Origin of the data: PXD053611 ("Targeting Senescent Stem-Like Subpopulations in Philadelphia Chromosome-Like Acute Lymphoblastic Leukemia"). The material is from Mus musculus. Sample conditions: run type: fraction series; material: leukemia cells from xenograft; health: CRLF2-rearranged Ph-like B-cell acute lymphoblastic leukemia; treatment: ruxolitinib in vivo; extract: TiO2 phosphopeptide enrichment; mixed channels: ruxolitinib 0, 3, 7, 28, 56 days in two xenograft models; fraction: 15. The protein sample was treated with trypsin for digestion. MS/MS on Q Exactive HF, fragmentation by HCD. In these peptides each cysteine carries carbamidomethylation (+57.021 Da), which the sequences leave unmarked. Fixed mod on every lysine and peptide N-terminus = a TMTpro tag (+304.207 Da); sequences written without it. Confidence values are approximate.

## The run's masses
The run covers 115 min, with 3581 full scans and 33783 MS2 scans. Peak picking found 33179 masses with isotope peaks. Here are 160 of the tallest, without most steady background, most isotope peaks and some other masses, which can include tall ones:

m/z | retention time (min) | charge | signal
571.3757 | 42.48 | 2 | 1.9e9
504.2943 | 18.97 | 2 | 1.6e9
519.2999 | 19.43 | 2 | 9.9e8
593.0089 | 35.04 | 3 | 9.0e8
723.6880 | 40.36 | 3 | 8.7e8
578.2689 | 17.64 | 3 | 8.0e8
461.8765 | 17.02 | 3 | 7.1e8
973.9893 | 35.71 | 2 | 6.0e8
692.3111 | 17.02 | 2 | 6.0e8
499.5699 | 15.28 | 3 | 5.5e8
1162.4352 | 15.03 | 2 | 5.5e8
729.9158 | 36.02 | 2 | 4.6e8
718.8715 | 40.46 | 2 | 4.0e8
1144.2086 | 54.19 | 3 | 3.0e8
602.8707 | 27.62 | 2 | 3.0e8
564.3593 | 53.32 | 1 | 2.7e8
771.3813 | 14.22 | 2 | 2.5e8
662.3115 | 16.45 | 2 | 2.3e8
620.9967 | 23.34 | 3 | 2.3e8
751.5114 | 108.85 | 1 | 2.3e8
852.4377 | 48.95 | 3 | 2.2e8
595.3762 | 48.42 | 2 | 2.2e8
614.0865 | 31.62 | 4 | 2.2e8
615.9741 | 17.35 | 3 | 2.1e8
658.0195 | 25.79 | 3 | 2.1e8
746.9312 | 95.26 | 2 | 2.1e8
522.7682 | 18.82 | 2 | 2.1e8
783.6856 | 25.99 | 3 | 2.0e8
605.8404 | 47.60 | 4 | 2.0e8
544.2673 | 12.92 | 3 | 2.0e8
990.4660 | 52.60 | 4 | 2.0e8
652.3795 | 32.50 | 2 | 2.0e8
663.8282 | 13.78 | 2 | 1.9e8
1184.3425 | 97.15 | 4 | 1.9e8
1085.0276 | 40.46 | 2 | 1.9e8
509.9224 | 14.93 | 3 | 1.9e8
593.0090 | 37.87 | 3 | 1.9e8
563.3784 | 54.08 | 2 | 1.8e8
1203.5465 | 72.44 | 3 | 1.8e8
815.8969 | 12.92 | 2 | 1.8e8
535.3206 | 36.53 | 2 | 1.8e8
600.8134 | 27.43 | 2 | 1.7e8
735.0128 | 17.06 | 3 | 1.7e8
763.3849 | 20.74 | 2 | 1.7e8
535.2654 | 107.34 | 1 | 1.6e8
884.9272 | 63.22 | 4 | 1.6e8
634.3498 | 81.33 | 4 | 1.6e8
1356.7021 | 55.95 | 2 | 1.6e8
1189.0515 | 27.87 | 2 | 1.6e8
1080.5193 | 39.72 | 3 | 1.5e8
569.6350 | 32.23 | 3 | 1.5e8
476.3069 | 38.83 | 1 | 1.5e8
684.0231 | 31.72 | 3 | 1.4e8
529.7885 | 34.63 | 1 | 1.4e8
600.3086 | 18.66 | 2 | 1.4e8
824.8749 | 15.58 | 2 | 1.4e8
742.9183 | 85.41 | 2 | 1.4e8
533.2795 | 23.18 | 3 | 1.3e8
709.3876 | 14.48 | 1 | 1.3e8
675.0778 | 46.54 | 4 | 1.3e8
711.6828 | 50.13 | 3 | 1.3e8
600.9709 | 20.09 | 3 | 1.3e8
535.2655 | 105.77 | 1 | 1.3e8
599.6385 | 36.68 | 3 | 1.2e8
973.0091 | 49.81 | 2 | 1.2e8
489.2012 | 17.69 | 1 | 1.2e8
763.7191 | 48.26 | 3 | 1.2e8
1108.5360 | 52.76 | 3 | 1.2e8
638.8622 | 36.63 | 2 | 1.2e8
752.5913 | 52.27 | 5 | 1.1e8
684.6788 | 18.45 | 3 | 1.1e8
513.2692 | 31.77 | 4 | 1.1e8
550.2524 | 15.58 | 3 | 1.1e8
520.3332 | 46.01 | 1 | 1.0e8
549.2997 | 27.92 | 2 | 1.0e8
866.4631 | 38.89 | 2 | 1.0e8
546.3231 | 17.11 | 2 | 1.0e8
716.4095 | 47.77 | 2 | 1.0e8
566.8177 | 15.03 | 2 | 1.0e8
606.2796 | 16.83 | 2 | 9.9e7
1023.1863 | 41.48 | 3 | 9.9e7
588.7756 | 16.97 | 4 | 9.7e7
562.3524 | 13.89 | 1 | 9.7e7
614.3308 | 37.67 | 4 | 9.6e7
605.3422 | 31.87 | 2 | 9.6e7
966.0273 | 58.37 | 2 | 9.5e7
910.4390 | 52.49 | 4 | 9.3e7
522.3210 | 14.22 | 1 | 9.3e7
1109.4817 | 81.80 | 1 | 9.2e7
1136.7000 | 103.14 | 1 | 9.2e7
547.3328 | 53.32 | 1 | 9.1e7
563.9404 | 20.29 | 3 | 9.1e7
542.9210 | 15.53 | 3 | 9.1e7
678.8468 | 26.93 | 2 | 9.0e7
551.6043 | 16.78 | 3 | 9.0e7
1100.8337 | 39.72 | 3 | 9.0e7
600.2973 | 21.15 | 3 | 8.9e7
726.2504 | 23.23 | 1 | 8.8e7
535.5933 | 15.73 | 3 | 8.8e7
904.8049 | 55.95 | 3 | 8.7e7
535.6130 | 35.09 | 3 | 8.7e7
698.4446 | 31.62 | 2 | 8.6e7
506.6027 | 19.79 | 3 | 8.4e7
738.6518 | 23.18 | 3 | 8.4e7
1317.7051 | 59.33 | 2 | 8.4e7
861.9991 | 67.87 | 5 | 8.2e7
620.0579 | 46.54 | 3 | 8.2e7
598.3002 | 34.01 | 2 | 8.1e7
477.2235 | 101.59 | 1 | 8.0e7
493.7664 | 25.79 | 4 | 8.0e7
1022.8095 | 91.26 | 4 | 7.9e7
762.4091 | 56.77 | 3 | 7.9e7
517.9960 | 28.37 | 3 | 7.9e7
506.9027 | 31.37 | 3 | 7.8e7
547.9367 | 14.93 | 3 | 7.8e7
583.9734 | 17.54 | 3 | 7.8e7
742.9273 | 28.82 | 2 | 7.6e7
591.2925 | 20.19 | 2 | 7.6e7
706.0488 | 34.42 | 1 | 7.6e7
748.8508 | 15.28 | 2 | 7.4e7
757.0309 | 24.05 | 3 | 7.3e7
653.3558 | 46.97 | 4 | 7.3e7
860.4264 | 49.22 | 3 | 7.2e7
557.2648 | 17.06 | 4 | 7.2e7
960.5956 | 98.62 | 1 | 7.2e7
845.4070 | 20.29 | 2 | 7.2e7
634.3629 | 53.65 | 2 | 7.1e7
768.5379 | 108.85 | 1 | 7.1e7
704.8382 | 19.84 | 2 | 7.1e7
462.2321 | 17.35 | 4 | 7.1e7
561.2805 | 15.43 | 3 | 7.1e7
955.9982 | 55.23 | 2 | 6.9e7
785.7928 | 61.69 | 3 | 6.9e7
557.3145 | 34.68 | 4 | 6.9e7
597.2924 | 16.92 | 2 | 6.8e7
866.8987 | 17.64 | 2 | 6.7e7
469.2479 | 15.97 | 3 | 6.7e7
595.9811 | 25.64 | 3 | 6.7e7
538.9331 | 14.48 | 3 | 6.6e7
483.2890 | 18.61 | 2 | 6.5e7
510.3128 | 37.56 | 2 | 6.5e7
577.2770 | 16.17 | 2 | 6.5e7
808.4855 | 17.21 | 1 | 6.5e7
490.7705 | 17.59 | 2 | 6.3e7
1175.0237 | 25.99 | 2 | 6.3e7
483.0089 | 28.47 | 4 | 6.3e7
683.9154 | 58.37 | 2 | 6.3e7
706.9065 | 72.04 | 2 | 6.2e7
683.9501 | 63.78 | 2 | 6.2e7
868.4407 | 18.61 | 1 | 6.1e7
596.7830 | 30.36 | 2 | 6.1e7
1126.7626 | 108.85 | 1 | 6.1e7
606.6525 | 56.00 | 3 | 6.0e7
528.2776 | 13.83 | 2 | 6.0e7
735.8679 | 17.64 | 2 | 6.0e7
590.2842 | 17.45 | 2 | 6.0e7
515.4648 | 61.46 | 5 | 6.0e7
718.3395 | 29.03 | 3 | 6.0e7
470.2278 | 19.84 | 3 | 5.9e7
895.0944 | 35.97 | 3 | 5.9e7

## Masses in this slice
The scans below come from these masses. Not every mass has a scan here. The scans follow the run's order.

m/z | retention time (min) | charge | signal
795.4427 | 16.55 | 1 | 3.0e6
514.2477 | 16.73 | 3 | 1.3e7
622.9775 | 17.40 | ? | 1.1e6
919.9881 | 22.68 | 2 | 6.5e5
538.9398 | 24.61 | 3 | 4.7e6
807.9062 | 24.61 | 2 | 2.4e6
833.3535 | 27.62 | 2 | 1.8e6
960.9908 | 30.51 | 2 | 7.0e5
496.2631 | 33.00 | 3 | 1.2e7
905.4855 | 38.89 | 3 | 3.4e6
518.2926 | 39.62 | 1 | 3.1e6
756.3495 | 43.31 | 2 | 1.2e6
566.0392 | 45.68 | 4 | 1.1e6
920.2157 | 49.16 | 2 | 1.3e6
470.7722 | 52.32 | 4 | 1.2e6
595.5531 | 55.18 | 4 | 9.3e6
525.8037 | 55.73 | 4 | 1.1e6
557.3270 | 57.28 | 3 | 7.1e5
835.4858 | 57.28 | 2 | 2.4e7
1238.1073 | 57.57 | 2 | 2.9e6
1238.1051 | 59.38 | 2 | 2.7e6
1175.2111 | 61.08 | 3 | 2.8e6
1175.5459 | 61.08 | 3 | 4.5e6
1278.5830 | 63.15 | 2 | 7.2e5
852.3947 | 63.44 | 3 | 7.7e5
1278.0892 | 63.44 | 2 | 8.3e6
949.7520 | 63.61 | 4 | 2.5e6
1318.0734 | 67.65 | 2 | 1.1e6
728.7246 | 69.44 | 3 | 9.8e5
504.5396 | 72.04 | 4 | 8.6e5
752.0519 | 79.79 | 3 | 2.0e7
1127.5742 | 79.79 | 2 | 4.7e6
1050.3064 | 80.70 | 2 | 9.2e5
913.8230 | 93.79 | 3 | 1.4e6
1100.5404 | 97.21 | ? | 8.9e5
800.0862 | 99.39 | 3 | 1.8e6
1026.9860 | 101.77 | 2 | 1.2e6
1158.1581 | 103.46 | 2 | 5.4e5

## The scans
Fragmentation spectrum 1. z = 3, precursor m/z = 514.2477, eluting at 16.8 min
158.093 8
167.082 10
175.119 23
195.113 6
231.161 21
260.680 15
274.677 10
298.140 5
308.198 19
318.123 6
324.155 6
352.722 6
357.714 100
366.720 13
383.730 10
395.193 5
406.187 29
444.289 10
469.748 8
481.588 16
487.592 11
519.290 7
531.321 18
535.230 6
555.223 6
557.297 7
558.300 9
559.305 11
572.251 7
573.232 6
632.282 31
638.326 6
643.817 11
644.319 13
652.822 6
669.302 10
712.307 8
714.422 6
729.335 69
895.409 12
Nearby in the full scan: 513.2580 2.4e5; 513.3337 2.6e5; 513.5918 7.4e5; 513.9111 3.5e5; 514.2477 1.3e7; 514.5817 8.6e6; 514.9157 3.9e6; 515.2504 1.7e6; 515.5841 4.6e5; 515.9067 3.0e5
Assignment: RSPS[+79.9663]PPEACR
Match probability: 99%
Annotated peaks: b4-H3PO4++ 357.714; y6 729.335; y5 632.282; y3 406.187; y1 175.119; b1++ 231.161; b2-NH3 531.321; p-H3PO4+++ 481.588; y8-H3PO4 895.409; b2++ 274.677; y6-NH3 712.307; y1-NH3 158.093; b7-H3PO4++ 519.290; b4-H3PO4 714.422; y4 535.230; y2-NH3 318.123; internal PP 195.113; internal PPE 324.155; internal PPEAC 555.223; internal PPEA 395.193; internal PEA 298.140

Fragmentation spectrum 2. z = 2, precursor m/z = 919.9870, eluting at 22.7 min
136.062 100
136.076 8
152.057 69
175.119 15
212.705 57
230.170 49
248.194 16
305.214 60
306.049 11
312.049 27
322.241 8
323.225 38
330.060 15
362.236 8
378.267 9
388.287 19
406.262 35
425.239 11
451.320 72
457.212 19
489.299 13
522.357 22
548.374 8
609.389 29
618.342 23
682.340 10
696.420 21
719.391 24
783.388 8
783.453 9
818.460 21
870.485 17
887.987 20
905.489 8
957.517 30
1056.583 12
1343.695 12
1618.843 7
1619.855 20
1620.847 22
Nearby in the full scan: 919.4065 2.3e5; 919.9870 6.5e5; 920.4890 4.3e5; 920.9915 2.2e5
Assignment: TM[+15.9949]ETVSSSSSAK
Match probability: 99%
Annotated peaks: y1 451.320; cleaved tag 305.214; b1 406.262; y7 957.517; y3 609.389; b4-CH4SO 719.391; b3-CH4SO 618.342; y2 522.357; y4 696.420; b5-CH4SO 818.460; p-CH4SO++ 887.987; y6 870.485; b2-CH4SO 489.299; y8 1056.583; b3 682.340; a1 378.267; y5 783.453; b4 783.388; b6-CH4SO 905.489

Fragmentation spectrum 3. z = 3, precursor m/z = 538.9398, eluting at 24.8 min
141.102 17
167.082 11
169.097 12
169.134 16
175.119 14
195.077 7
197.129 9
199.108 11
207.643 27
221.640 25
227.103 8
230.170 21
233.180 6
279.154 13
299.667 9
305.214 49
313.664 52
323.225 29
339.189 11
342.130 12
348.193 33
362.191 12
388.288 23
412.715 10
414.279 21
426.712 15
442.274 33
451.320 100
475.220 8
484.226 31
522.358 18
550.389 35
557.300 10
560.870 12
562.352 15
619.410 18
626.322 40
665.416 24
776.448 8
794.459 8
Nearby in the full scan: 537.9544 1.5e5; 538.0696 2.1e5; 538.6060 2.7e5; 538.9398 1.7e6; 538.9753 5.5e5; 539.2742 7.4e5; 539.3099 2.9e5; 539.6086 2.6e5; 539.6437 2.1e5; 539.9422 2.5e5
Assignment: HDS[+79.9663]PEDVK
Match probability: 99%
Annotated peaks: y1 451.320; b3-H3PO4++ 313.664; cleaved tag 305.214; b3-H3PO4 626.322; y2 550.389; b1 442.274; b6-H3PO4++ 484.226; b1++ 221.640; y3 665.416; a1 414.279; b5-H3PO4++ 426.712; b2++ 279.154; b4-H3PO4++ 362.191; internal PED 342.130; internal PE-CO 199.108; b2 557.300; y4-H2O 776.448; y4 794.459; internal PE 227.103

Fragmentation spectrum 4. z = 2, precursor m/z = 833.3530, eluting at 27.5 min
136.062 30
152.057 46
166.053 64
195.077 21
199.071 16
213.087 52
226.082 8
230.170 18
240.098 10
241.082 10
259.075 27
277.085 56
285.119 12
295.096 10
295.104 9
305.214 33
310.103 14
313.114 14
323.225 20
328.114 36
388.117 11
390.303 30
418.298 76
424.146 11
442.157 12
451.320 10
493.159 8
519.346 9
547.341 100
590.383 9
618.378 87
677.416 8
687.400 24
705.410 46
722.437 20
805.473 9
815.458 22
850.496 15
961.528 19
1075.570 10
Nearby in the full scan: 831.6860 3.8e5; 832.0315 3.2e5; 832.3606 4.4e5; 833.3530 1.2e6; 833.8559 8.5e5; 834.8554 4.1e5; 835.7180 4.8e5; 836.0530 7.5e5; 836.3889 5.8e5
Assignment: LEASQQNS[+79.9663]EEM[+15.9949]
Match probability: 99%
Annotated peaks: b2 547.341; b3 618.378; b1 418.298; y1 166.053; y2-H2O 277.085; b4 705.410; cleaved tag 305.214; a1 390.303; b4-H2O 687.400; b5-H2O 815.458; b6 961.528; y2 295.096; b7 1075.570; a3 590.383; a2 519.346; a4 677.416; y4-H3PO4 493.159

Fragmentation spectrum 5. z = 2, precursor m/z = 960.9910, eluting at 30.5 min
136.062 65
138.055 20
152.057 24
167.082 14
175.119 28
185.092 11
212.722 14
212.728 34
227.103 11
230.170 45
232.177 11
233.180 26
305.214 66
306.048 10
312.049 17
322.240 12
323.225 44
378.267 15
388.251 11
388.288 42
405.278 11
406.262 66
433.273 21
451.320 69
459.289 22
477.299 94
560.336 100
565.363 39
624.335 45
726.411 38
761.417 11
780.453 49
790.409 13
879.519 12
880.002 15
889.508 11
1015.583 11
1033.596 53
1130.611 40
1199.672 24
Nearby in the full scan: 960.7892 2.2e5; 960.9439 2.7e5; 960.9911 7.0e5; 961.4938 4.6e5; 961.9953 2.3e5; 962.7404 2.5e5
Assignment: TAM[+15.9949]PS[+79.9663]PGVSQNK
Match probability: 99%
Annotated peaks: b3-CH4SO 560.336; b2 477.299; y1 451.320; b1 406.262; cleaved tag 305.214; y7 1033.596; y4 780.453; b3 624.335; y2 565.363; y9-H3PO4 1199.672; b2-H2O 459.289; a1 378.267; b5-H3PO4 790.409; y5 879.519; y7-H2O 1015.583

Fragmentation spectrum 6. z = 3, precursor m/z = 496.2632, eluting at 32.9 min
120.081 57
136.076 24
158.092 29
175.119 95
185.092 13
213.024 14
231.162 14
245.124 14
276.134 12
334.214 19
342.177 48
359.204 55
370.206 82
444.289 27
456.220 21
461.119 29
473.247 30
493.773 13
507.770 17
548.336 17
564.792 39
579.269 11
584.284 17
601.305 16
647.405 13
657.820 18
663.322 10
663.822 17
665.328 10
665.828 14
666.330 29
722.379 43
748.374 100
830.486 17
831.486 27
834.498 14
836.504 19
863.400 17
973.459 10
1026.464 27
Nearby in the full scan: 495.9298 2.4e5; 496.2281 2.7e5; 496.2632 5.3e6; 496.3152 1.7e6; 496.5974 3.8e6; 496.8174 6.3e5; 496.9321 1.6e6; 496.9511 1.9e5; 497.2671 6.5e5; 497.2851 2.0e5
Assignment: RYDFQNPSR
Match probability: 99%
Annotated peaks: y6 748.374; y1 175.119; b3++ 370.206; imm F 120.081; y3 359.204; y3-NH3 342.177; b3-NH3 722.379; b6++ 564.792; y4 473.247; y1-NH3 158.092; y8 1026.464; imm Y 136.076; y4-NH3 456.220; b5++ 507.770; y7 863.400; y5-NH3 584.284; y5 601.305; b1++ 231.162; y2-NH3 245.124; internal PS 185.092; internal FQ 276.134

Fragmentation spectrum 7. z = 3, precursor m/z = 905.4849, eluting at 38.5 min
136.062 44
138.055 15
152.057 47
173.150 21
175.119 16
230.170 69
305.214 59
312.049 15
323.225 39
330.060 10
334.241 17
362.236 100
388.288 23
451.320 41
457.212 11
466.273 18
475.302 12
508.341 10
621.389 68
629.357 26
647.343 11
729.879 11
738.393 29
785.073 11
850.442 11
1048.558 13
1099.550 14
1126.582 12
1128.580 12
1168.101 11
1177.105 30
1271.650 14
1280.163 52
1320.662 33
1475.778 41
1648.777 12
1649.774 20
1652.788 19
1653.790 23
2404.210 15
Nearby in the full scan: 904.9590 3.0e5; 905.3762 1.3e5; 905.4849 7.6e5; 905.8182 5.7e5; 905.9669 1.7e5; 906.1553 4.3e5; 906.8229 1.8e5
Assignment: GPP[+15.9949]GPAGTNGIP[+15.9949]GTRGPSGEP[+15.9949]GK
Match probability: 40%
Close rivals: something else - 60%
Annotated peaks: b1 362.236; y3 621.389; cleaved tag 305.214; y12 1475.778; y1 451.320; y22++ 1177.105; y12++ 738.393; b4 629.357; a1 334.241; y8 1048.558; y21++ 1128.580; b10 1126.582; y22-H2O++ 1168.101; y22+++ 785.073; y12-NH3++ 729.879; y2 508.341

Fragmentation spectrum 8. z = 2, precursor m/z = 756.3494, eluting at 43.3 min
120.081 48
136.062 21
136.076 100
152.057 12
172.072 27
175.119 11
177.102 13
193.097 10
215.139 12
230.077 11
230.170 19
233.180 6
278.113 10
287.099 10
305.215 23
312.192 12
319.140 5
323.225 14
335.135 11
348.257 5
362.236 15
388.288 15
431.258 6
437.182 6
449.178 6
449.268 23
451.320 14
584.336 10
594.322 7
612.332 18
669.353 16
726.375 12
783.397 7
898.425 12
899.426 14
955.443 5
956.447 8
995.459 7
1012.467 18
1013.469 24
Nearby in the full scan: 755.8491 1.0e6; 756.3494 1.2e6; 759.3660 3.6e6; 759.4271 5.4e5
Assignment: GSYGGGDGGYNGF
Match probability: 90%
Annotated peaks: imm Y 136.076; imm F 120.081; internal NG 172.072; cleaved tag 305.215; b2 449.268; b3 612.332; b9 1012.467; b4 669.353; b1 362.236; b5 726.375; b7 898.425; internal GYN 335.135; internal GGD 230.077; a3 584.336; internal YN 278.113; internal GGGD 287.099; b6 783.397; b3-H2O 594.322; b2-H2O 431.258; y3-H2O 319.140; b8 955.443

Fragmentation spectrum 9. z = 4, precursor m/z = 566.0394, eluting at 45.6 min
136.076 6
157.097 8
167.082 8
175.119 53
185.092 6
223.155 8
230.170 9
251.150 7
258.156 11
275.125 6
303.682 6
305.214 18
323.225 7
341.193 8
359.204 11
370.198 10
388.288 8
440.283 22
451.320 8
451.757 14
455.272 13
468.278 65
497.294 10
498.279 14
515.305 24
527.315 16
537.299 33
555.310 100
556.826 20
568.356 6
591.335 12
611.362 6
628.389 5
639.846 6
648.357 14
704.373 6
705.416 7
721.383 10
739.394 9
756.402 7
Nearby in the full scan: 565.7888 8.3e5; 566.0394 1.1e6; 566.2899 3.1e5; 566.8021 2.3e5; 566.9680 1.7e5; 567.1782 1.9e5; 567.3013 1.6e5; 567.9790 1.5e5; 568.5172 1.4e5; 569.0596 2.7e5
Assignment: YSPSQNS[+79.9663]PIHHIPSRR with an M+1 precursor
Match probability: 98%
Annotated peaks: b2 555.310; b1 468.278; y1 175.119; b2-H2O 537.299; y4 515.305; a1 440.283; y9++ 556.826; cleaved tag 305.214; a2 527.315; y11-H3PO4++ 648.357; y7++ 451.757; y4-NH3 498.279; y10-H3PO4++ 591.335; y4++ 258.156; b4-H2O 721.383; y4-H2O 497.294; b4 739.394; internal SP-CO 157.097; internal PSR 341.193; internal IH-CO 223.155; internal SP-H2O 167.082; internal IH 251.150; internal HH 275.125; internal SP 185.092; y5-NH3 611.362; imm Y 136.076; y5 628.389

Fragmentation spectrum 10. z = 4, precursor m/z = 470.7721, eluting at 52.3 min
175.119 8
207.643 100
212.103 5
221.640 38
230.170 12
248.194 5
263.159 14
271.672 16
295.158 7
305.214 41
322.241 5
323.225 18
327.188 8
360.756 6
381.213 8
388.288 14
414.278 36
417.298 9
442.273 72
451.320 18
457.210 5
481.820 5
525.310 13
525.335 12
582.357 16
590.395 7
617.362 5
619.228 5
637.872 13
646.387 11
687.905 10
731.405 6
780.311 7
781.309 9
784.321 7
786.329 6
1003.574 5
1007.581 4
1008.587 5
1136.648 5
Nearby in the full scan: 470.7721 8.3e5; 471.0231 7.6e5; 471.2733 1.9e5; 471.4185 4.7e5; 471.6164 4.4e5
Assignment: HM[+15.9949]QNSEIIRK
Match probability: 99%
Annotated peaks: b1 442.273; cleaved tag 305.214; b1++ 221.640; a1 414.278; y1 451.320; y7++ 582.357; b2-CH4SO 525.310; y8-NH3++ 637.872; y6++ 525.335; y8++ 646.387; y4++ 417.298; y2-NH3 590.395; b2++ 295.158; y3++ 360.756; y5++ 481.820

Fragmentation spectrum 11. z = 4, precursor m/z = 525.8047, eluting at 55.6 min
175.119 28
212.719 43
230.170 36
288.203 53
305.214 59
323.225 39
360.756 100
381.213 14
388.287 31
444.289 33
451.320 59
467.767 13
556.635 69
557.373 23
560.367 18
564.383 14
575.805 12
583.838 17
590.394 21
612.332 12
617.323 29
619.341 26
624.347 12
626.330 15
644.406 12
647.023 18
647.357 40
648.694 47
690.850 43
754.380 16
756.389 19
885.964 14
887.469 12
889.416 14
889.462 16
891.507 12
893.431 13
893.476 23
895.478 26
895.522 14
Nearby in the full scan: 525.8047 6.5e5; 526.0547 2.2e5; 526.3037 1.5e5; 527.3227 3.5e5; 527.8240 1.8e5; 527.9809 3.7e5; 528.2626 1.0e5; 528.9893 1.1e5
Assignment: RLSSGEDTTELRK
Match probability: 90%
Annotated peaks: y3++ 360.756; y1 451.320; cleaved tag 305.214; b10++ 690.850; b9-H2O++ 617.323; b2-NH3 557.373; y2-NH3 590.394; y7++ 583.838; b9++ 626.330; b6++ 467.767; b8++ 575.805; b3-NH3 644.406

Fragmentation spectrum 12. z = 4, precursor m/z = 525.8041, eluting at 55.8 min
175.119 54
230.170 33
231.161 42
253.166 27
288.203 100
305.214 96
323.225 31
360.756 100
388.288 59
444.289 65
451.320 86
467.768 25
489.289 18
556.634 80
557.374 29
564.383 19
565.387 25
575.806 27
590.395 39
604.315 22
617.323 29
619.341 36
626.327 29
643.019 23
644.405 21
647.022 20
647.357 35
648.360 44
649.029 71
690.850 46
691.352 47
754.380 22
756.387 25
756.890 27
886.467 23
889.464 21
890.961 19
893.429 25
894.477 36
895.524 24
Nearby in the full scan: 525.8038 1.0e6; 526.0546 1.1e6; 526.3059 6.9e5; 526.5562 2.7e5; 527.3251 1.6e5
Same precursor as scan 11 and at about the same time. Shared peaks include that scan's b6++, b8++, b9++, b10++, y1 and y3++.
Assignment: RLSSGEDTTELRK
Match probability: 99%
Annotated peaks: y3++ 360.756; cleaved tag 305.214; y1 451.320; b10++ 13C 691.352; b10++ 690.850; y8++ 648.360; b1++ 231.161; y2-NH3 590.395; b9-H2O++ 617.323; b9++ 626.327; b2-NH3 557.374; b8++ 575.806; b6++ 467.768; b3-NH3 644.405

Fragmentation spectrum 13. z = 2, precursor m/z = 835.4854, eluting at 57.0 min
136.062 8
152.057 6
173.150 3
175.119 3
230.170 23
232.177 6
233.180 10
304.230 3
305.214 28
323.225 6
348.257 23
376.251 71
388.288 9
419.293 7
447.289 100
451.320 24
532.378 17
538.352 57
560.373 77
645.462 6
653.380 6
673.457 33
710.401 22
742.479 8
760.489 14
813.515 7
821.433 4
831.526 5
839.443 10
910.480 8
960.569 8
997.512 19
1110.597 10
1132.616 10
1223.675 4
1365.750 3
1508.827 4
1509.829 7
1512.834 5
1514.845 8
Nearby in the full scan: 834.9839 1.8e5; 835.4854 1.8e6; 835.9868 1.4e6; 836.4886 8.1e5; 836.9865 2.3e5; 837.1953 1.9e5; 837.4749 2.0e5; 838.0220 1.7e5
Assignment: AAIISAEGDSK
Match probability: 99%
Annotated peaks: b2 447.289; b3 560.373; b1 376.251; y2 538.352; b4 673.457; cleaved tag 305.214; y1 451.320; a1 348.257; y4 710.401; y7 997.512; a3 532.378; b5 760.489; y5 839.443; y8 1110.597; b9 1132.616; b5-H2O 742.479; y6 910.480; b7 960.569; b6-H2O 813.515; a2 419.293; y3 653.380; a4 645.462; b6 831.526; y5-H2O 821.433; y9 1223.675

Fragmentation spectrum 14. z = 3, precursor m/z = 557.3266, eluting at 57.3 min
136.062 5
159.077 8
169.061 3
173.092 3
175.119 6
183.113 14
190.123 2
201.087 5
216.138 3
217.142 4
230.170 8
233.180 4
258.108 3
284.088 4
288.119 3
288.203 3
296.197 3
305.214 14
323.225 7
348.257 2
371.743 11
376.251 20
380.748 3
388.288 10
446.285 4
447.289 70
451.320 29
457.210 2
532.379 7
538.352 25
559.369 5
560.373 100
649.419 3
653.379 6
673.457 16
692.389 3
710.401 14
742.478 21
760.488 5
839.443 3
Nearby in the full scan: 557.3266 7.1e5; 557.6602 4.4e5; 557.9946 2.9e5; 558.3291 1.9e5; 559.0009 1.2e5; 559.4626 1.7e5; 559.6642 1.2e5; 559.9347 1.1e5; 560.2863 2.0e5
The same neutral mass as scan 13, in a different charge state and at about the same time. Shared peaks include that scan's b3, b4, b5, y1, y2, y3, y4 and y5.
Assignment: AAIISAEGDSK
Match probability: 99%
Annotated peaks: b3 560.373; b2 447.289; y1 451.320; y2 538.352; b5-H2O 742.478; b1 376.251; b4 673.457; y4 710.401; cleaved tag 305.214; internal SA 159.077; a3 532.379; y3 653.379; b5 760.488; internal AE 201.087; internal AE-CO 173.092; y5 839.443; internal SAE 288.119; y4-H2O 692.389; internal AEG 258.108; a1 348.257

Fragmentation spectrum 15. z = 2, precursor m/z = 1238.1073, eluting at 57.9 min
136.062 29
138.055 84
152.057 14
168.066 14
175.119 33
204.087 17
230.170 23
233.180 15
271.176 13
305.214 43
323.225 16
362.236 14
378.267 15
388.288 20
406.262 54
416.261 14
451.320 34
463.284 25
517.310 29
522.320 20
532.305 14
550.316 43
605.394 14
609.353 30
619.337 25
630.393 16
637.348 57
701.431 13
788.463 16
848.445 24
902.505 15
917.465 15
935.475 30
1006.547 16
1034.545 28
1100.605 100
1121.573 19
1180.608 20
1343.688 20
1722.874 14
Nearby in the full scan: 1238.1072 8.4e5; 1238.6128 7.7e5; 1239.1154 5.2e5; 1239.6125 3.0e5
Assignment: TGSSPNSVSSS[+79.9663]PTNSAITQLR
Match probability: 90%
Close rivals: TGSSPNSVSS[+79.9663]SPTNSAITQLR - 5%
Same sequence; the site is what is uncertain.
Annotated peaks, assuming the first: y10 1100.605; b4 637.348; b1 406.262; b3 550.316; cleaved tag 305.214; y1 175.119; b7 935.475; a4 609.353; y4 517.310; b8 1034.545; b4-H2O 619.337; b2 463.284; b6 848.445; y13-H3PO4 1343.688; a3 522.320; b9 1121.573; a8 1006.547; y7 788.463; y5 630.393; b7-H2O 917.465; a1 378.267; y8 902.505; b3-H2O 532.305; y3 416.261; y6 701.431; y2-NH3 271.176

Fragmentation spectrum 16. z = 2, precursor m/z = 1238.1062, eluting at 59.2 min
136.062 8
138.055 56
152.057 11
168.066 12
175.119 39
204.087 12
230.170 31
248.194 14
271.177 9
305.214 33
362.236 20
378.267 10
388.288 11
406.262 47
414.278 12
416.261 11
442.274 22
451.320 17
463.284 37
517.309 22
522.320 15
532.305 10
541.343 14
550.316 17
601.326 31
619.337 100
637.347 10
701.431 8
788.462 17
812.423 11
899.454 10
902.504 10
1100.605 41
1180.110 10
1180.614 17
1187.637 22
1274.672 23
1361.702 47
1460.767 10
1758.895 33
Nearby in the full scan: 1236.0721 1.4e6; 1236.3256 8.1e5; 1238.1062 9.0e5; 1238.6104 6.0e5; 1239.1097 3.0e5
The same precursor as scan 15. A modification may sit on another residue here, which would move the fragments between the two sites. The peaks in common include that scan's b3, y1, y3, y4, y6, y7, y8 and y10.
Assignment: TGSS[+79.9663]PNSVSSSPTNSAITQLR
Match probability: 85%
Close rivals: TGSSPNS[+79.9663]VSSSPTNSAITQLR - 10%
Same sequence; the site is what is uncertain.
Annotated peaks, assuming the first: b4-H3PO4 619.337; b1 406.262; y13 1361.702; y10 1100.605; y1 175.119; b2 463.284; y17 1758.895; cleaved tag 305.214; y12 1274.672; y11 1187.637; y4 517.309; b3 550.316; y7 788.462; a3 522.320; y3 416.261; y14 1460.767; b3-H2O 532.305; a1 378.267; y8 902.504; y2-NH3 271.177; y6 701.431

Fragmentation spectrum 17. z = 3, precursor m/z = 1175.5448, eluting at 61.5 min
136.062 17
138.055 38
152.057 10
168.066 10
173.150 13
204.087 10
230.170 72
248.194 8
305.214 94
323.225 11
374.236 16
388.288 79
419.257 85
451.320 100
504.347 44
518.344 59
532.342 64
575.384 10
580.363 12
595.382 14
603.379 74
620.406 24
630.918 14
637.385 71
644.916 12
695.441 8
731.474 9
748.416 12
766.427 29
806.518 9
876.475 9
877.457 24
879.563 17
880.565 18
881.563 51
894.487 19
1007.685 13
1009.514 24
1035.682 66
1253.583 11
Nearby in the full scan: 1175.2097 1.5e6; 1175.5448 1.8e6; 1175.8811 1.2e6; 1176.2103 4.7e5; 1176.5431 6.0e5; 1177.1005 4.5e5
Assignment: NLAKPGVTS[+79.9663]TSDS[+79.9663]EDEDDQEGEK with an M+1 precursor
Match probability: 20%
Close rivals: NLAKPGVTS[+79.9663]TS[+79.9663]DSEDEDDQEGEK with an M+1 precursor - 20%; NLAKPGVTSTS[+79.9663]DS[+79.9663]EDEDDQEGEK with an M+1 precursor - 15%; NLAKPGVTST[+79.9663]SDS[+79.9663]EDEDDQEGEK with an M+1 precursor - 10%; something else - 35%
Same sequence; the site is what is uncertain.
Annotated peaks, assuming the first: y1 451.320; cleaved tag 305.214; b1 419.257; b3 603.379; y3 637.385; b4 1035.682; b2 532.342; b4++ 518.344; a2 504.347; y4 766.427; y6 1009.514; y5-NH3 877.457; y5 894.487; b6++ 595.382; a4 1007.685; y2 580.363; b7++ 644.916; y4-H2O 748.416; y8 1253.583; a3 575.384; y5-H2O 876.475; b8++ 695.441

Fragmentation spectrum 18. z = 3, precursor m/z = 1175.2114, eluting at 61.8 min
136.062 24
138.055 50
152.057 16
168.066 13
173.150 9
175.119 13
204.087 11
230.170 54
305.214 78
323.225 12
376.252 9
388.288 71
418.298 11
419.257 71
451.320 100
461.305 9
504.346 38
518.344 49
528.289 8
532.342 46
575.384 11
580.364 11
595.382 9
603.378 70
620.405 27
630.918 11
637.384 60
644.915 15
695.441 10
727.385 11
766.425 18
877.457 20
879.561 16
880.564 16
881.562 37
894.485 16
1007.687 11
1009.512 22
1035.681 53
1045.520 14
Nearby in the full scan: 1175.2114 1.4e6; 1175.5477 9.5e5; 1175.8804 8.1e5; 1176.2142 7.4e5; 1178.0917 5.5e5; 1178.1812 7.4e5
Assignment: NLAKPGVTS[+79.9663]TSDS[+79.9663]EDEDDQEGEK
Match probability: 20%
Close rivals: NLAKPGVTS[+79.9663]TS[+79.9663]DSEDEDDQEGEK - 15%; NLAKPGVTSTS[+79.9663]DS[+79.9663]EDEDDQEGEK - 15%; NLAKPGVTST[+79.9663]SDS[+79.9663]EDEDDQEGEK - 10%; something else - 40%
Same sequence; the site is what is uncertain.
Annotated peaks, assuming the first: y1 451.320; cleaved tag 305.214; b1 419.257; b3 603.378; y3 637.384; b4 1035.681; b4++ 518.344; b2 532.342; a2 504.346; y6 1009.512; y5-NH3 877.457; y4 766.425; y5 894.485; b7++ 644.915; y2 580.364; a3 575.384; a4 1007.687; b8++ 695.441; b6++ 595.382

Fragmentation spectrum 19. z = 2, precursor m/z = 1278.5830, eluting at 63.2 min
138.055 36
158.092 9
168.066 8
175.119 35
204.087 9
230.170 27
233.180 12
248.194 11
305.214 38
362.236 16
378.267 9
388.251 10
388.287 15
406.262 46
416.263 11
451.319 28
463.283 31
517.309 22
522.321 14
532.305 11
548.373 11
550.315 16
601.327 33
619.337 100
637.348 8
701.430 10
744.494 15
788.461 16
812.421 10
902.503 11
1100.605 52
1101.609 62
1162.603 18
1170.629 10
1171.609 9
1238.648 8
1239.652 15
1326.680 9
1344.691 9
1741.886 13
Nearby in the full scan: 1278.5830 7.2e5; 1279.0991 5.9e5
Assignment: TGSSPNS[+79.9663]VSSS[+79.9663]PTNSAITQLR with an M+1 precursor
Match probability: 25%
Close rivals: TGSSPN[+0.9840]S[+79.9663]VS[+79.9663]SSPTNSAITQLR - 15%; TGSS[+79.9663]PNSVSSS[+79.9663]PTNSAITQLR with an M+1 precursor - 15%; TGSSPNSVS[+79.9663]SS[+79.9663]PTNSAITQLR with an M+1 precursor - 10%; something else - 35%
Annotated peaks, assuming the first: b4-H2O 619.337; y10 13C 1101.609; y10 1100.605; b1 406.262; cleaved tag 305.214; y1 175.119; b2 463.283; y4 517.309; b3 550.315; y7 788.461; a3 522.321; y3 416.263; b3-H2O 532.305; y8 902.503; y6 701.430; a1 378.267; y1-NH3 158.092; b4 637.348

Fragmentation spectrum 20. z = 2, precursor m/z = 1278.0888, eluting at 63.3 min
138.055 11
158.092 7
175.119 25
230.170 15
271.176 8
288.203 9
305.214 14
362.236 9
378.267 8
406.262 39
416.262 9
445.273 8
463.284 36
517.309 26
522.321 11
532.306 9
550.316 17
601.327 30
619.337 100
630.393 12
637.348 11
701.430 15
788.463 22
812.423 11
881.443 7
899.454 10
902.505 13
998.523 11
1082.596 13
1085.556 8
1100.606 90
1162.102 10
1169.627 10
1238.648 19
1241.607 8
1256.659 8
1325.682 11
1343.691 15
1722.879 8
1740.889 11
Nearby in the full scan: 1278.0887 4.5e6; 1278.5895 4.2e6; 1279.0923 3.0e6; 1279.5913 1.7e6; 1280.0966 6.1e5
Against scan 15, the neutral mass is about 79.96 Da heavier. Shared peaks include scan 15's y1, y3, y4, y5, y6, y7, y8 and y10.
Assignment: TGSS[+79.9663]PNSVSSS[+79.9663]PTNSAITQLR
Match probability: 85%
Close rivals: TGSSPNS[+79.9663]VSSS[+79.9663]PTNSAITQLR - 10%
Same sequence; the site is what is uncertain.
Annotated peaks, assuming the first: b4-H3PO4 619.337; y10 1100.606; b1 406.262; b2 463.284; y4 517.309; y1 175.119; y7 788.463; b3 550.316; y6 701.430; y13-H3PO4 1343.691; cleaved tag 305.214; y10-H2O 1082.596; y8 902.505; y5 630.393; y17-H3PO4 1740.889; a3 522.321; y11-H3PO4 1169.627; b3-H2O 532.306; y3 416.262; y2 288.203; y12-H3PO4 1256.659; y2-NH3 271.176; a1 378.267; b2-H2O 445.273; y1-NH3 158.092

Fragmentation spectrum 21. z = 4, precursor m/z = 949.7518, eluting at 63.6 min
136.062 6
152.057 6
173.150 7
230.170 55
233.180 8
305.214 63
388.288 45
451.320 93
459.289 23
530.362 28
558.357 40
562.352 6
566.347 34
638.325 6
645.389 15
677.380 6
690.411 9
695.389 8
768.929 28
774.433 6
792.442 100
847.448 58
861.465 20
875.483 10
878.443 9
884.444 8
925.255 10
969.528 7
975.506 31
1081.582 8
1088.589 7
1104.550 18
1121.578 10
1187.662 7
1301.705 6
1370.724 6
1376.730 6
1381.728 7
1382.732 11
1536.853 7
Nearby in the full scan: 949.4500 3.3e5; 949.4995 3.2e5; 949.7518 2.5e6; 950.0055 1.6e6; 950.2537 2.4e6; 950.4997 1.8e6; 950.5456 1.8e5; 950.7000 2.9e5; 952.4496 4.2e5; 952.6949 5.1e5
Assignment: PGVSSDGAEKPSVKEENVNS[+79.9663]PEDK
Match probability: 95%
Annotated peaks: y4 792.442; y1 451.320; cleaved tag 305.214; b6 847.448; b3 558.357; y2 566.347; b8 975.506; a3 530.362; b10++ 768.929; b2 459.289; y5-H3PO4 861.465; b9 1104.550; b4 645.389; b17+++ 875.483; p-H3PO4++++ 925.255; internal GAEK 690.411; y3 695.389; y14-H3PO4++ 1081.582; b10 1536.853; y4-H2O 774.433; y3-H2O 677.380; internal EK 562.352

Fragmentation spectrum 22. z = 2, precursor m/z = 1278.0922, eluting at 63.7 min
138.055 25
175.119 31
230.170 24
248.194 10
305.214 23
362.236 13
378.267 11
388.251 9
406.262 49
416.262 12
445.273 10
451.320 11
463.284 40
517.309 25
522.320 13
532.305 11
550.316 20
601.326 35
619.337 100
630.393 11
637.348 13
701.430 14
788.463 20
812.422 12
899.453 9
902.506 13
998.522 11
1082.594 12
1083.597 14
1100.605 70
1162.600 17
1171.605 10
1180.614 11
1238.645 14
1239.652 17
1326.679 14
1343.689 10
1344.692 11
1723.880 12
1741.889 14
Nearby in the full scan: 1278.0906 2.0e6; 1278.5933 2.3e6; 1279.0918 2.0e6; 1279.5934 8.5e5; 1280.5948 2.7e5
Same precursor as scan 20 and at about the same time. A modification may sit on another residue here, which would move the fragments between the two sites. Shared peaks include that scan's y1, y3, y4, y5, y6, y7, y8 and y10.
Assignment: TGSSPNS[+79.9663]VSSS[+79.9663]PTNSAITQLR
Match probability: 60%
Close rivals: TGSS[+79.9663]PNSVSSS[+79.9663]PTNSAITQLR - 20%; something else - 20%
Same sequence; the site is what is uncertain.
Annotated peaks, assuming the first: b4-H2O 619.337; y10 1100.605; b1 406.262; b2 463.284; y1 175.119; y4 517.309; cleaved tag 305.214; y7 788.463; b3 550.316; y6 701.430; y10-H2O 13C 1083.597; b4 637.348; a3 522.320; y8 902.506; y3 416.262; y10-H2O 1082.594; y5 630.393; a1 378.267; y13-H3PO4 13C 1344.692; b3-H2O 532.305; y13-H3PO4 1343.689; b2-H2O 445.273

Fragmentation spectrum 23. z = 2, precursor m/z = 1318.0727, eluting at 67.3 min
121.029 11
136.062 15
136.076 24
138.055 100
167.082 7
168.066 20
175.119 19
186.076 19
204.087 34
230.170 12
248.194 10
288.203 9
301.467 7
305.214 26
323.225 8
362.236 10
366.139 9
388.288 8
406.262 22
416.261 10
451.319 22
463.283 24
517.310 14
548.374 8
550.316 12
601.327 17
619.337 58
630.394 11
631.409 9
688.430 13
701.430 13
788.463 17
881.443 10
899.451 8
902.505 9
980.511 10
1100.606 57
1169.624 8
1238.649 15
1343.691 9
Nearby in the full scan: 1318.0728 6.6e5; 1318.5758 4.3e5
Relative to scan 20, this peptide measures about 79.97 Da heavier. The peaks in common include scan 20's y2, y3, y4, y5, y6, y7, y8 and y10.
Assignment: TGSS[+79.9663]PNS[+79.9663]VSSS[+79.9663]PTNSAITQLR
Match probability: 85%
Close rivals: TGSS[+79.9663]PNSVSS[+79.9663]S[+79.9663]PTNSAITQLR - 5%
Same sequence; the site is what is uncertain.
Annotated peaks, assuming the first: b4-H3PO4 619.337; y10 1100.606; cleaved tag 305.214; b2 463.283; b1 406.262; y1 175.119; y7 788.463; y4 517.310; y6 701.430; b3 550.316; y5 630.394; y3 416.261; y13-H3PO4 1343.691; y8 902.505; y2 288.203; y11-H3PO4 1169.624

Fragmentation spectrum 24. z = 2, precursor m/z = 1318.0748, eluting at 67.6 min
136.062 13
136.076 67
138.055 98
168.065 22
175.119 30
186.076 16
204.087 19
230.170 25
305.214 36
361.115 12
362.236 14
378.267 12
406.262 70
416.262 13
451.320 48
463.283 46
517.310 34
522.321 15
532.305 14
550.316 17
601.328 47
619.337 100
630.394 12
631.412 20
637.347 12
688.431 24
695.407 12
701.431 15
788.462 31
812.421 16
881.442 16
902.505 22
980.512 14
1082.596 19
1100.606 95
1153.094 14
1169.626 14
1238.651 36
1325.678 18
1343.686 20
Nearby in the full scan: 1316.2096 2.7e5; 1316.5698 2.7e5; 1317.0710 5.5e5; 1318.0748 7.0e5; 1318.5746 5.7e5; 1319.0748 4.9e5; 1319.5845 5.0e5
Assignment: TGSS[+79.9663]PNS[+79.9663]VSSS[+79.9663]PTNSAITQLR
Match probability: 45%
Close rivals: TGSSPNS[+79.9663]VSS[+79.9663]S[+79.9663]PTNSAITQLR - 20%; TGSSPNS[+79.9663]VS[+79.9663]SS[+79.9663]PTNSAITQLR - 10%; TGSS[+79.9663]PNSVSS[+79.9663]S[+79.9663]PTNSAITQLR - 5%; something else - 20%
Same sequence; the site is what is uncertain.
Annotated peaks, assuming the first: b4-H3PO4 619.337; y10 1100.606; b1 406.262; b2 463.283; cleaved tag 305.214; y4 517.310; y7 788.462; y1 175.119; y8 902.505; y13-H3PO4 1343.686; y10-H2O 1082.596; b3 550.316; a3 522.321; y6 701.431; b3-H2O 532.305; y11-H3PO4 1169.626; y3 416.262; a1 378.267; y5 630.394

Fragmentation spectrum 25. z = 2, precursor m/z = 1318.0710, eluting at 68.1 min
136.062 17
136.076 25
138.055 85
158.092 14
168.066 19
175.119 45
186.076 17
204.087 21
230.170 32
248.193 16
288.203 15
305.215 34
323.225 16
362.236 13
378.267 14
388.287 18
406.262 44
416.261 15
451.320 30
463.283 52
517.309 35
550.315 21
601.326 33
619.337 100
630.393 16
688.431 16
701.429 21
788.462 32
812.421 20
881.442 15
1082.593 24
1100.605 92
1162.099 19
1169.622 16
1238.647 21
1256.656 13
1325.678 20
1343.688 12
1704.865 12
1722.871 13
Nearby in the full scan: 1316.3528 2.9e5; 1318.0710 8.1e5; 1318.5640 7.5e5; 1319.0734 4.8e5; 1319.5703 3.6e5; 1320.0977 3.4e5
The same precursor as scan 23. The peaks in common include that scan's y1, y2, y3, y4, y5, y6, y7 and y10.
Assignment: TGSS[+79.9663]PNS[+79.9663]VSSS[+79.9663]PTNSAITQLR
Match probability: 85%
Close rivals: TGSS[+79.9663]PNSVS[+79.9663]SS[+79.9663]PTNSAITQLR - 10%
Same sequence; the site is what is uncertain.
Annotated peaks, assuming the first: b4-H3PO4 619.337; y10 1100.605; b2 463.283; y1 175.119; b1 406.262; y4 517.309; cleaved tag 305.215; y7 788.462; y10-H2O 1082.593; b3 550.315; y6 701.429; y11-H3PO4 1169.622; y5 630.393; y3 416.261; y2 288.203; a1 378.267; y1-NH3 158.092; y12-H3PO4 1256.656; y13-H3PO4 1343.688

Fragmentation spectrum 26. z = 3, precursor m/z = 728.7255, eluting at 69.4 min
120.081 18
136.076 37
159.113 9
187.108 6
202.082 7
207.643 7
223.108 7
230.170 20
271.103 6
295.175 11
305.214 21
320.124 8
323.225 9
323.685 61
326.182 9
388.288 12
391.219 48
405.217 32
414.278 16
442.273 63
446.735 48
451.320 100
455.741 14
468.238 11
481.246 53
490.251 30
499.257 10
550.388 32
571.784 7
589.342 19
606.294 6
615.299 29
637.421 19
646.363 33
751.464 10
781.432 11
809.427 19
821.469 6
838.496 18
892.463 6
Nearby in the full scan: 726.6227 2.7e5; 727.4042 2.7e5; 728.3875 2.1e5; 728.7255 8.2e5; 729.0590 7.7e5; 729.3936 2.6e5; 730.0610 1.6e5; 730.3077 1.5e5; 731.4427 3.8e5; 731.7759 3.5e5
Assignment: HFGYTSYSVSNSVK
Match probability: 99%
Annotated peaks: y1 451.320; b1 442.273; b3++ 323.685; b5-H2O++ 446.735; imm Y 136.076; b3 646.363; b4++ 405.217; y2 550.388; b6-H2O++ 490.251; b8-H2O++ 615.299; cleaved tag 305.214; b4 809.427; b2 589.342; y3 637.421; imm F 120.081; y5 838.496; a1 414.278; b5++ 455.741; a4 781.432; b2++ 295.175; y4 751.464; b6++ 499.257; internal SV-CO 159.113; b7-H2O++ 571.784; internal SN 202.082; y5-NH3 821.469; b5-H2O 892.463; internal SV 187.108

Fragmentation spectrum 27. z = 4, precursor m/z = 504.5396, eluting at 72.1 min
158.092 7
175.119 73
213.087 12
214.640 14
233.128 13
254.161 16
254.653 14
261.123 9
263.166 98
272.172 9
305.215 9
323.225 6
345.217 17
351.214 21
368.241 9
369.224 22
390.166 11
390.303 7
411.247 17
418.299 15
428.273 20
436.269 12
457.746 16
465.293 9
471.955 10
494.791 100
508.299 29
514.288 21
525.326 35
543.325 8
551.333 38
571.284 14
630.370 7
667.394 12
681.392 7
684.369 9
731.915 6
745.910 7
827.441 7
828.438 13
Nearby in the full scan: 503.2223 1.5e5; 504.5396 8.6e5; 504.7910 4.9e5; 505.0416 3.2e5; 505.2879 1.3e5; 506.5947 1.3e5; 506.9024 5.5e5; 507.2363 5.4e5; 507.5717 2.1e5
Assignment: ITTRPDLPYEPPRR
Match probability: 99%
Annotated peaks: b6++ 494.791; y4++ 263.166; y1 175.119; b7++ 551.333; y4 525.326; y4-NH3 508.299; internal PPR 351.214; y8++ 514.288; y3 428.273; y3-NH3 411.247; internal RP 254.161; y7++ 457.746; b1 418.299; y3++ 214.640; y4-NH3++ 254.653; internal PY-CO 233.128; internal PD 213.087; internal PYE 390.166; internal PY 261.123; cleaved tag 305.215; a1 390.303; b10++ 745.910; y1-NH3 158.092; b9++ 681.392

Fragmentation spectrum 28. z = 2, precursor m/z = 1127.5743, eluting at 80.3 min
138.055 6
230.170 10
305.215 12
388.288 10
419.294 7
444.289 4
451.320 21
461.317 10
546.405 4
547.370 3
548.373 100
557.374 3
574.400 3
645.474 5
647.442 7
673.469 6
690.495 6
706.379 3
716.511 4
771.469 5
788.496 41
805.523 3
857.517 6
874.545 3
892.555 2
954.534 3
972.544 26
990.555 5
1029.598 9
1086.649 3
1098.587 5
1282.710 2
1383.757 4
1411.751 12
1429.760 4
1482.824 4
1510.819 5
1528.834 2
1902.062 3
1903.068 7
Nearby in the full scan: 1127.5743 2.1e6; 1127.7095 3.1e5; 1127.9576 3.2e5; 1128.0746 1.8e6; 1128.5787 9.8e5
Assignment: RLVDS[+79.9663]DGS[+79.9663]LAEVPK
Match probability: 99%
Annotated peaks: y2 548.373; b4 788.496; b6-H3PO4 972.544; y1 451.320; cleaved tag 305.215; b1 461.317; y3 647.442; b3 673.469; b5-H3PO4 857.517; b4-NH3 771.469; a3 645.474; a2 546.405; b2 574.400; b2-NH3 557.374; y8-H3PO4 1086.649

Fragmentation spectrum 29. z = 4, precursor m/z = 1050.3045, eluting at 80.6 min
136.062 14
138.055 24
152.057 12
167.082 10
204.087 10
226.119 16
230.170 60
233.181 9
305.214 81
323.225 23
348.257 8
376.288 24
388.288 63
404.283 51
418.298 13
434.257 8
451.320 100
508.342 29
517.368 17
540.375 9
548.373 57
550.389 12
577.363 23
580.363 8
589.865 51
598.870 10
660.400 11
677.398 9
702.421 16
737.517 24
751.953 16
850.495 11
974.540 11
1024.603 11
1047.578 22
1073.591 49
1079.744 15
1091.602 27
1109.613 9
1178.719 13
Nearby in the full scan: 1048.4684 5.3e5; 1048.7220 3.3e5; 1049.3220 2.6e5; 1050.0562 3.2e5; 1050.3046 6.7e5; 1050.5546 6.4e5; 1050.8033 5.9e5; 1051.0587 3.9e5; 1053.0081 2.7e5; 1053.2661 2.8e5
Assignment: VLCKS[+79.9663]PQVTTENITTNTKPQTSTS[+79.9663]GK with an M+1 precursor
Match probability: 65%
Close rivals: VLCKS[+79.9663]PQVTTENITTNTKPQTS[+79.9663]TSGK with an M+1 precursor - 5%; something else - 30%
Same sequence; the site is what is uncertain.
Annotated peaks, assuming the first: y1 451.320; cleaved tag 305.214; b5-H3PO4++ 589.865; b1 404.283; y2 508.342; y8-H3PO4 1091.602; a1 376.288; y3-H3PO4 577.363; b2 517.368; b7-H3PO4++ 702.421; b8-H3PO4++ 751.953; b5-H3PO4 1178.719; b12-H3PO4++ 974.540; b3 677.398

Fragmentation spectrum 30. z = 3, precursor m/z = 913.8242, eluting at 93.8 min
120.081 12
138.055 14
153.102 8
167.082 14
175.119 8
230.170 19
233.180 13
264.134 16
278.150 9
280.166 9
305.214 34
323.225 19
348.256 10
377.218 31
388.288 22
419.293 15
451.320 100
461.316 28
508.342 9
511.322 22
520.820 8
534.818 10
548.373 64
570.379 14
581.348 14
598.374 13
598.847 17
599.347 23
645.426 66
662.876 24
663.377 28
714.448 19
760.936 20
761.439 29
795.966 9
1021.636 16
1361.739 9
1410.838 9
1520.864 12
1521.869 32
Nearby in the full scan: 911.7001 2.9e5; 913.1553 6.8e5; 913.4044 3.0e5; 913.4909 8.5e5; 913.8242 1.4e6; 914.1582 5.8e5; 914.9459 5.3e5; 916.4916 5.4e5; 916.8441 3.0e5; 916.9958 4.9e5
Assignment: RHPPLYQAGLT[+79.9663]PPLS[+79.9663]PPK with an M+2 precursor
Match probability: 99%
Annotated peaks: y1 451.320; y3 645.426; y2 548.373; cleaved tag 305.214; b11-H3PO4 13C 1521.869; b11-H3PO4++ 13C 761.439; b1 461.316; b9++ 13C 663.377; b9++ 662.876; b7++ 13C 599.347; y7-H3PO4++ 511.322; b11-H3PO4++ 760.936; y4-H3PO4 714.448; b7++ 598.847; y7-H3PO4 1021.636; a2 570.379; b2-NH3 581.348; b2 598.374; b11-H3PO4 1520.864; b6++ 534.818

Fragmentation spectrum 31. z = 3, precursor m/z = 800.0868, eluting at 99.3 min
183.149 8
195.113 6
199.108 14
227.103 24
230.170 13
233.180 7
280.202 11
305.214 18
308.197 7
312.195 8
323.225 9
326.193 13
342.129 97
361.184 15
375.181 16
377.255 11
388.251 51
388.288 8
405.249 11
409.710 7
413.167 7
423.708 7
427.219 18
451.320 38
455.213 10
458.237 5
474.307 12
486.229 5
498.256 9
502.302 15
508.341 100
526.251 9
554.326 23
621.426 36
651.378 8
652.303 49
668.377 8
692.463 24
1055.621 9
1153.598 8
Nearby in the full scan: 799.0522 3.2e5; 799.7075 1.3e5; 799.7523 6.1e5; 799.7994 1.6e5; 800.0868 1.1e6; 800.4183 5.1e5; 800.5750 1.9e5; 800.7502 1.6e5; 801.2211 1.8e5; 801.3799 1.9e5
Assignment: none found

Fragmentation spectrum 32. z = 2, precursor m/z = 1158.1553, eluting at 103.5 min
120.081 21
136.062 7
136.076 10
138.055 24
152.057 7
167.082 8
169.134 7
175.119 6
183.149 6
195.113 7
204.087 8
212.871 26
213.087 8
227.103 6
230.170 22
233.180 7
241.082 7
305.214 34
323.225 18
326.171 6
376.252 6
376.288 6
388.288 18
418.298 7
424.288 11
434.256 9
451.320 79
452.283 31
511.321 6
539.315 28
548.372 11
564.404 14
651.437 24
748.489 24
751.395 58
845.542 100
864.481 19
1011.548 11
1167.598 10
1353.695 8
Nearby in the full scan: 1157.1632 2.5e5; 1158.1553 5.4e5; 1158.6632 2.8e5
Assignment: FSPDIFSSVSVPPSLK
Match probability: 90%
Annotated peaks: y5 845.542; y1 451.320; b4 751.395; cleaved tag 305.214; b1 452.283; b2 539.315; y3 651.437; y4 748.489; imm F 120.081; b5 864.481; y2 564.404; a1 424.288; b6 1011.548; b8-H2O 1167.598; b10-H2O 1353.695; internal PD 213.087; internal PP 195.113; internal PDI 326.171; a2 511.321

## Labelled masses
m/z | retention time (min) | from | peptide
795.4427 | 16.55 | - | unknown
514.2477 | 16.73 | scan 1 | RSPS[+79.9663]PPEACR
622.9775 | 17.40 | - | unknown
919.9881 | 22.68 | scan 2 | TM[+15.9949]ETVSSSSSAK
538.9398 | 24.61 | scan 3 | HDS[+79.9663]PEDVK
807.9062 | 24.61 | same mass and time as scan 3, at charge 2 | HDS[+79.9663]PEDVK
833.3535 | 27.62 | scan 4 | LEASQQNS[+79.9663]EEM[+15.9949]
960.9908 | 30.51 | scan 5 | TAM[+15.9949]PS[+79.9663]PGVSQNK
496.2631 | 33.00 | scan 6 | RYDFQNPSR
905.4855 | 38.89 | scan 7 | GPP[+15.9949]GPAGTNGIP[+15.9949]GTRGPSGEP[+15.9949]GK (only a guess)
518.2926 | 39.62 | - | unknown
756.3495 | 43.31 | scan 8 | GSYGGGDGGYNGF
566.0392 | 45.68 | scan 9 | YSPSQNS[+79.9663]PIHHIPSRR with an M+1 precursor
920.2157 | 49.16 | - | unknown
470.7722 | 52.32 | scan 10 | HM[+15.9949]QNSEIIRK
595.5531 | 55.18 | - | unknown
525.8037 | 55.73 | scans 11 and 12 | RLSSGEDTTELRK
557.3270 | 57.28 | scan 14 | AAIISAEGDSK
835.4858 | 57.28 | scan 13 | AAIISAEGDSK
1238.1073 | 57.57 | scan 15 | TGSSPNSVSSS[+79.9663]PTNSAITQLR (site uncertain)
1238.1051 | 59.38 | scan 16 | TGSS[+79.9663]PNSVSSSPTNSAITQLR (site uncertain)
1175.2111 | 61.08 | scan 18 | NLAKPGVTS[+79.9663]TSDS[+79.9663]EDEDDQEGEK (only a guess)
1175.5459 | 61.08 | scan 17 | NLAKPGVTS[+79.9663]TSDS[+79.9663]EDEDDQEGEK with an M+1 precursor (only a guess)
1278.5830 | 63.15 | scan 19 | TGSSPNS[+79.9663]VSSS[+79.9663]PTNSAITQLR with an M+1 precursor (only a guess)
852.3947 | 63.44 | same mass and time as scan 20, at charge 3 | TGSS[+79.9663]PNSVSSS[+79.9663]PTNSAITQLR (site uncertain)
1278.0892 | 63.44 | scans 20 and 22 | TGSS[+79.9663]PNSVSSS[+79.9663]PTNSAITQLR (site uncertain)
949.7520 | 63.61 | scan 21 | PGVSSDGAEKPSVKEENVNS[+79.9663]PEDK
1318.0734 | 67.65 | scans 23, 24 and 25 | TGSS[+79.9663]PNS[+79.9663]VSSS[+79.9663]PTNSAITQLR (site uncertain)
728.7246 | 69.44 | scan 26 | HFGYTSYSVSNSVK
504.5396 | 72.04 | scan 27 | ITTRPDLPYEPPRR
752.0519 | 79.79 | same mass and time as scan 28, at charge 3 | RLVDS[+79.9663]DGS[+79.9663]LAEVPK
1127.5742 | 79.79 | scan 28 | RLVDS[+79.9663]DGS[+79.9663]LAEVPK
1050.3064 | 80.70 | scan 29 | VLCKS[+79.9663]PQVTTENITTNTKPQTSTS[+79.9663]GK with an M+1 precursor (uncertain)
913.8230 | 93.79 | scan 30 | RHPPLYQAGLT[+79.9663]PPLS[+79.9663]PPK with an M+2 precursor
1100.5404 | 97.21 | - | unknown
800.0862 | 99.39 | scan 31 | unknown
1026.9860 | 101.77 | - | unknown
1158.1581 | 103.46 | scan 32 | FSPDIFSSVSVPPSLK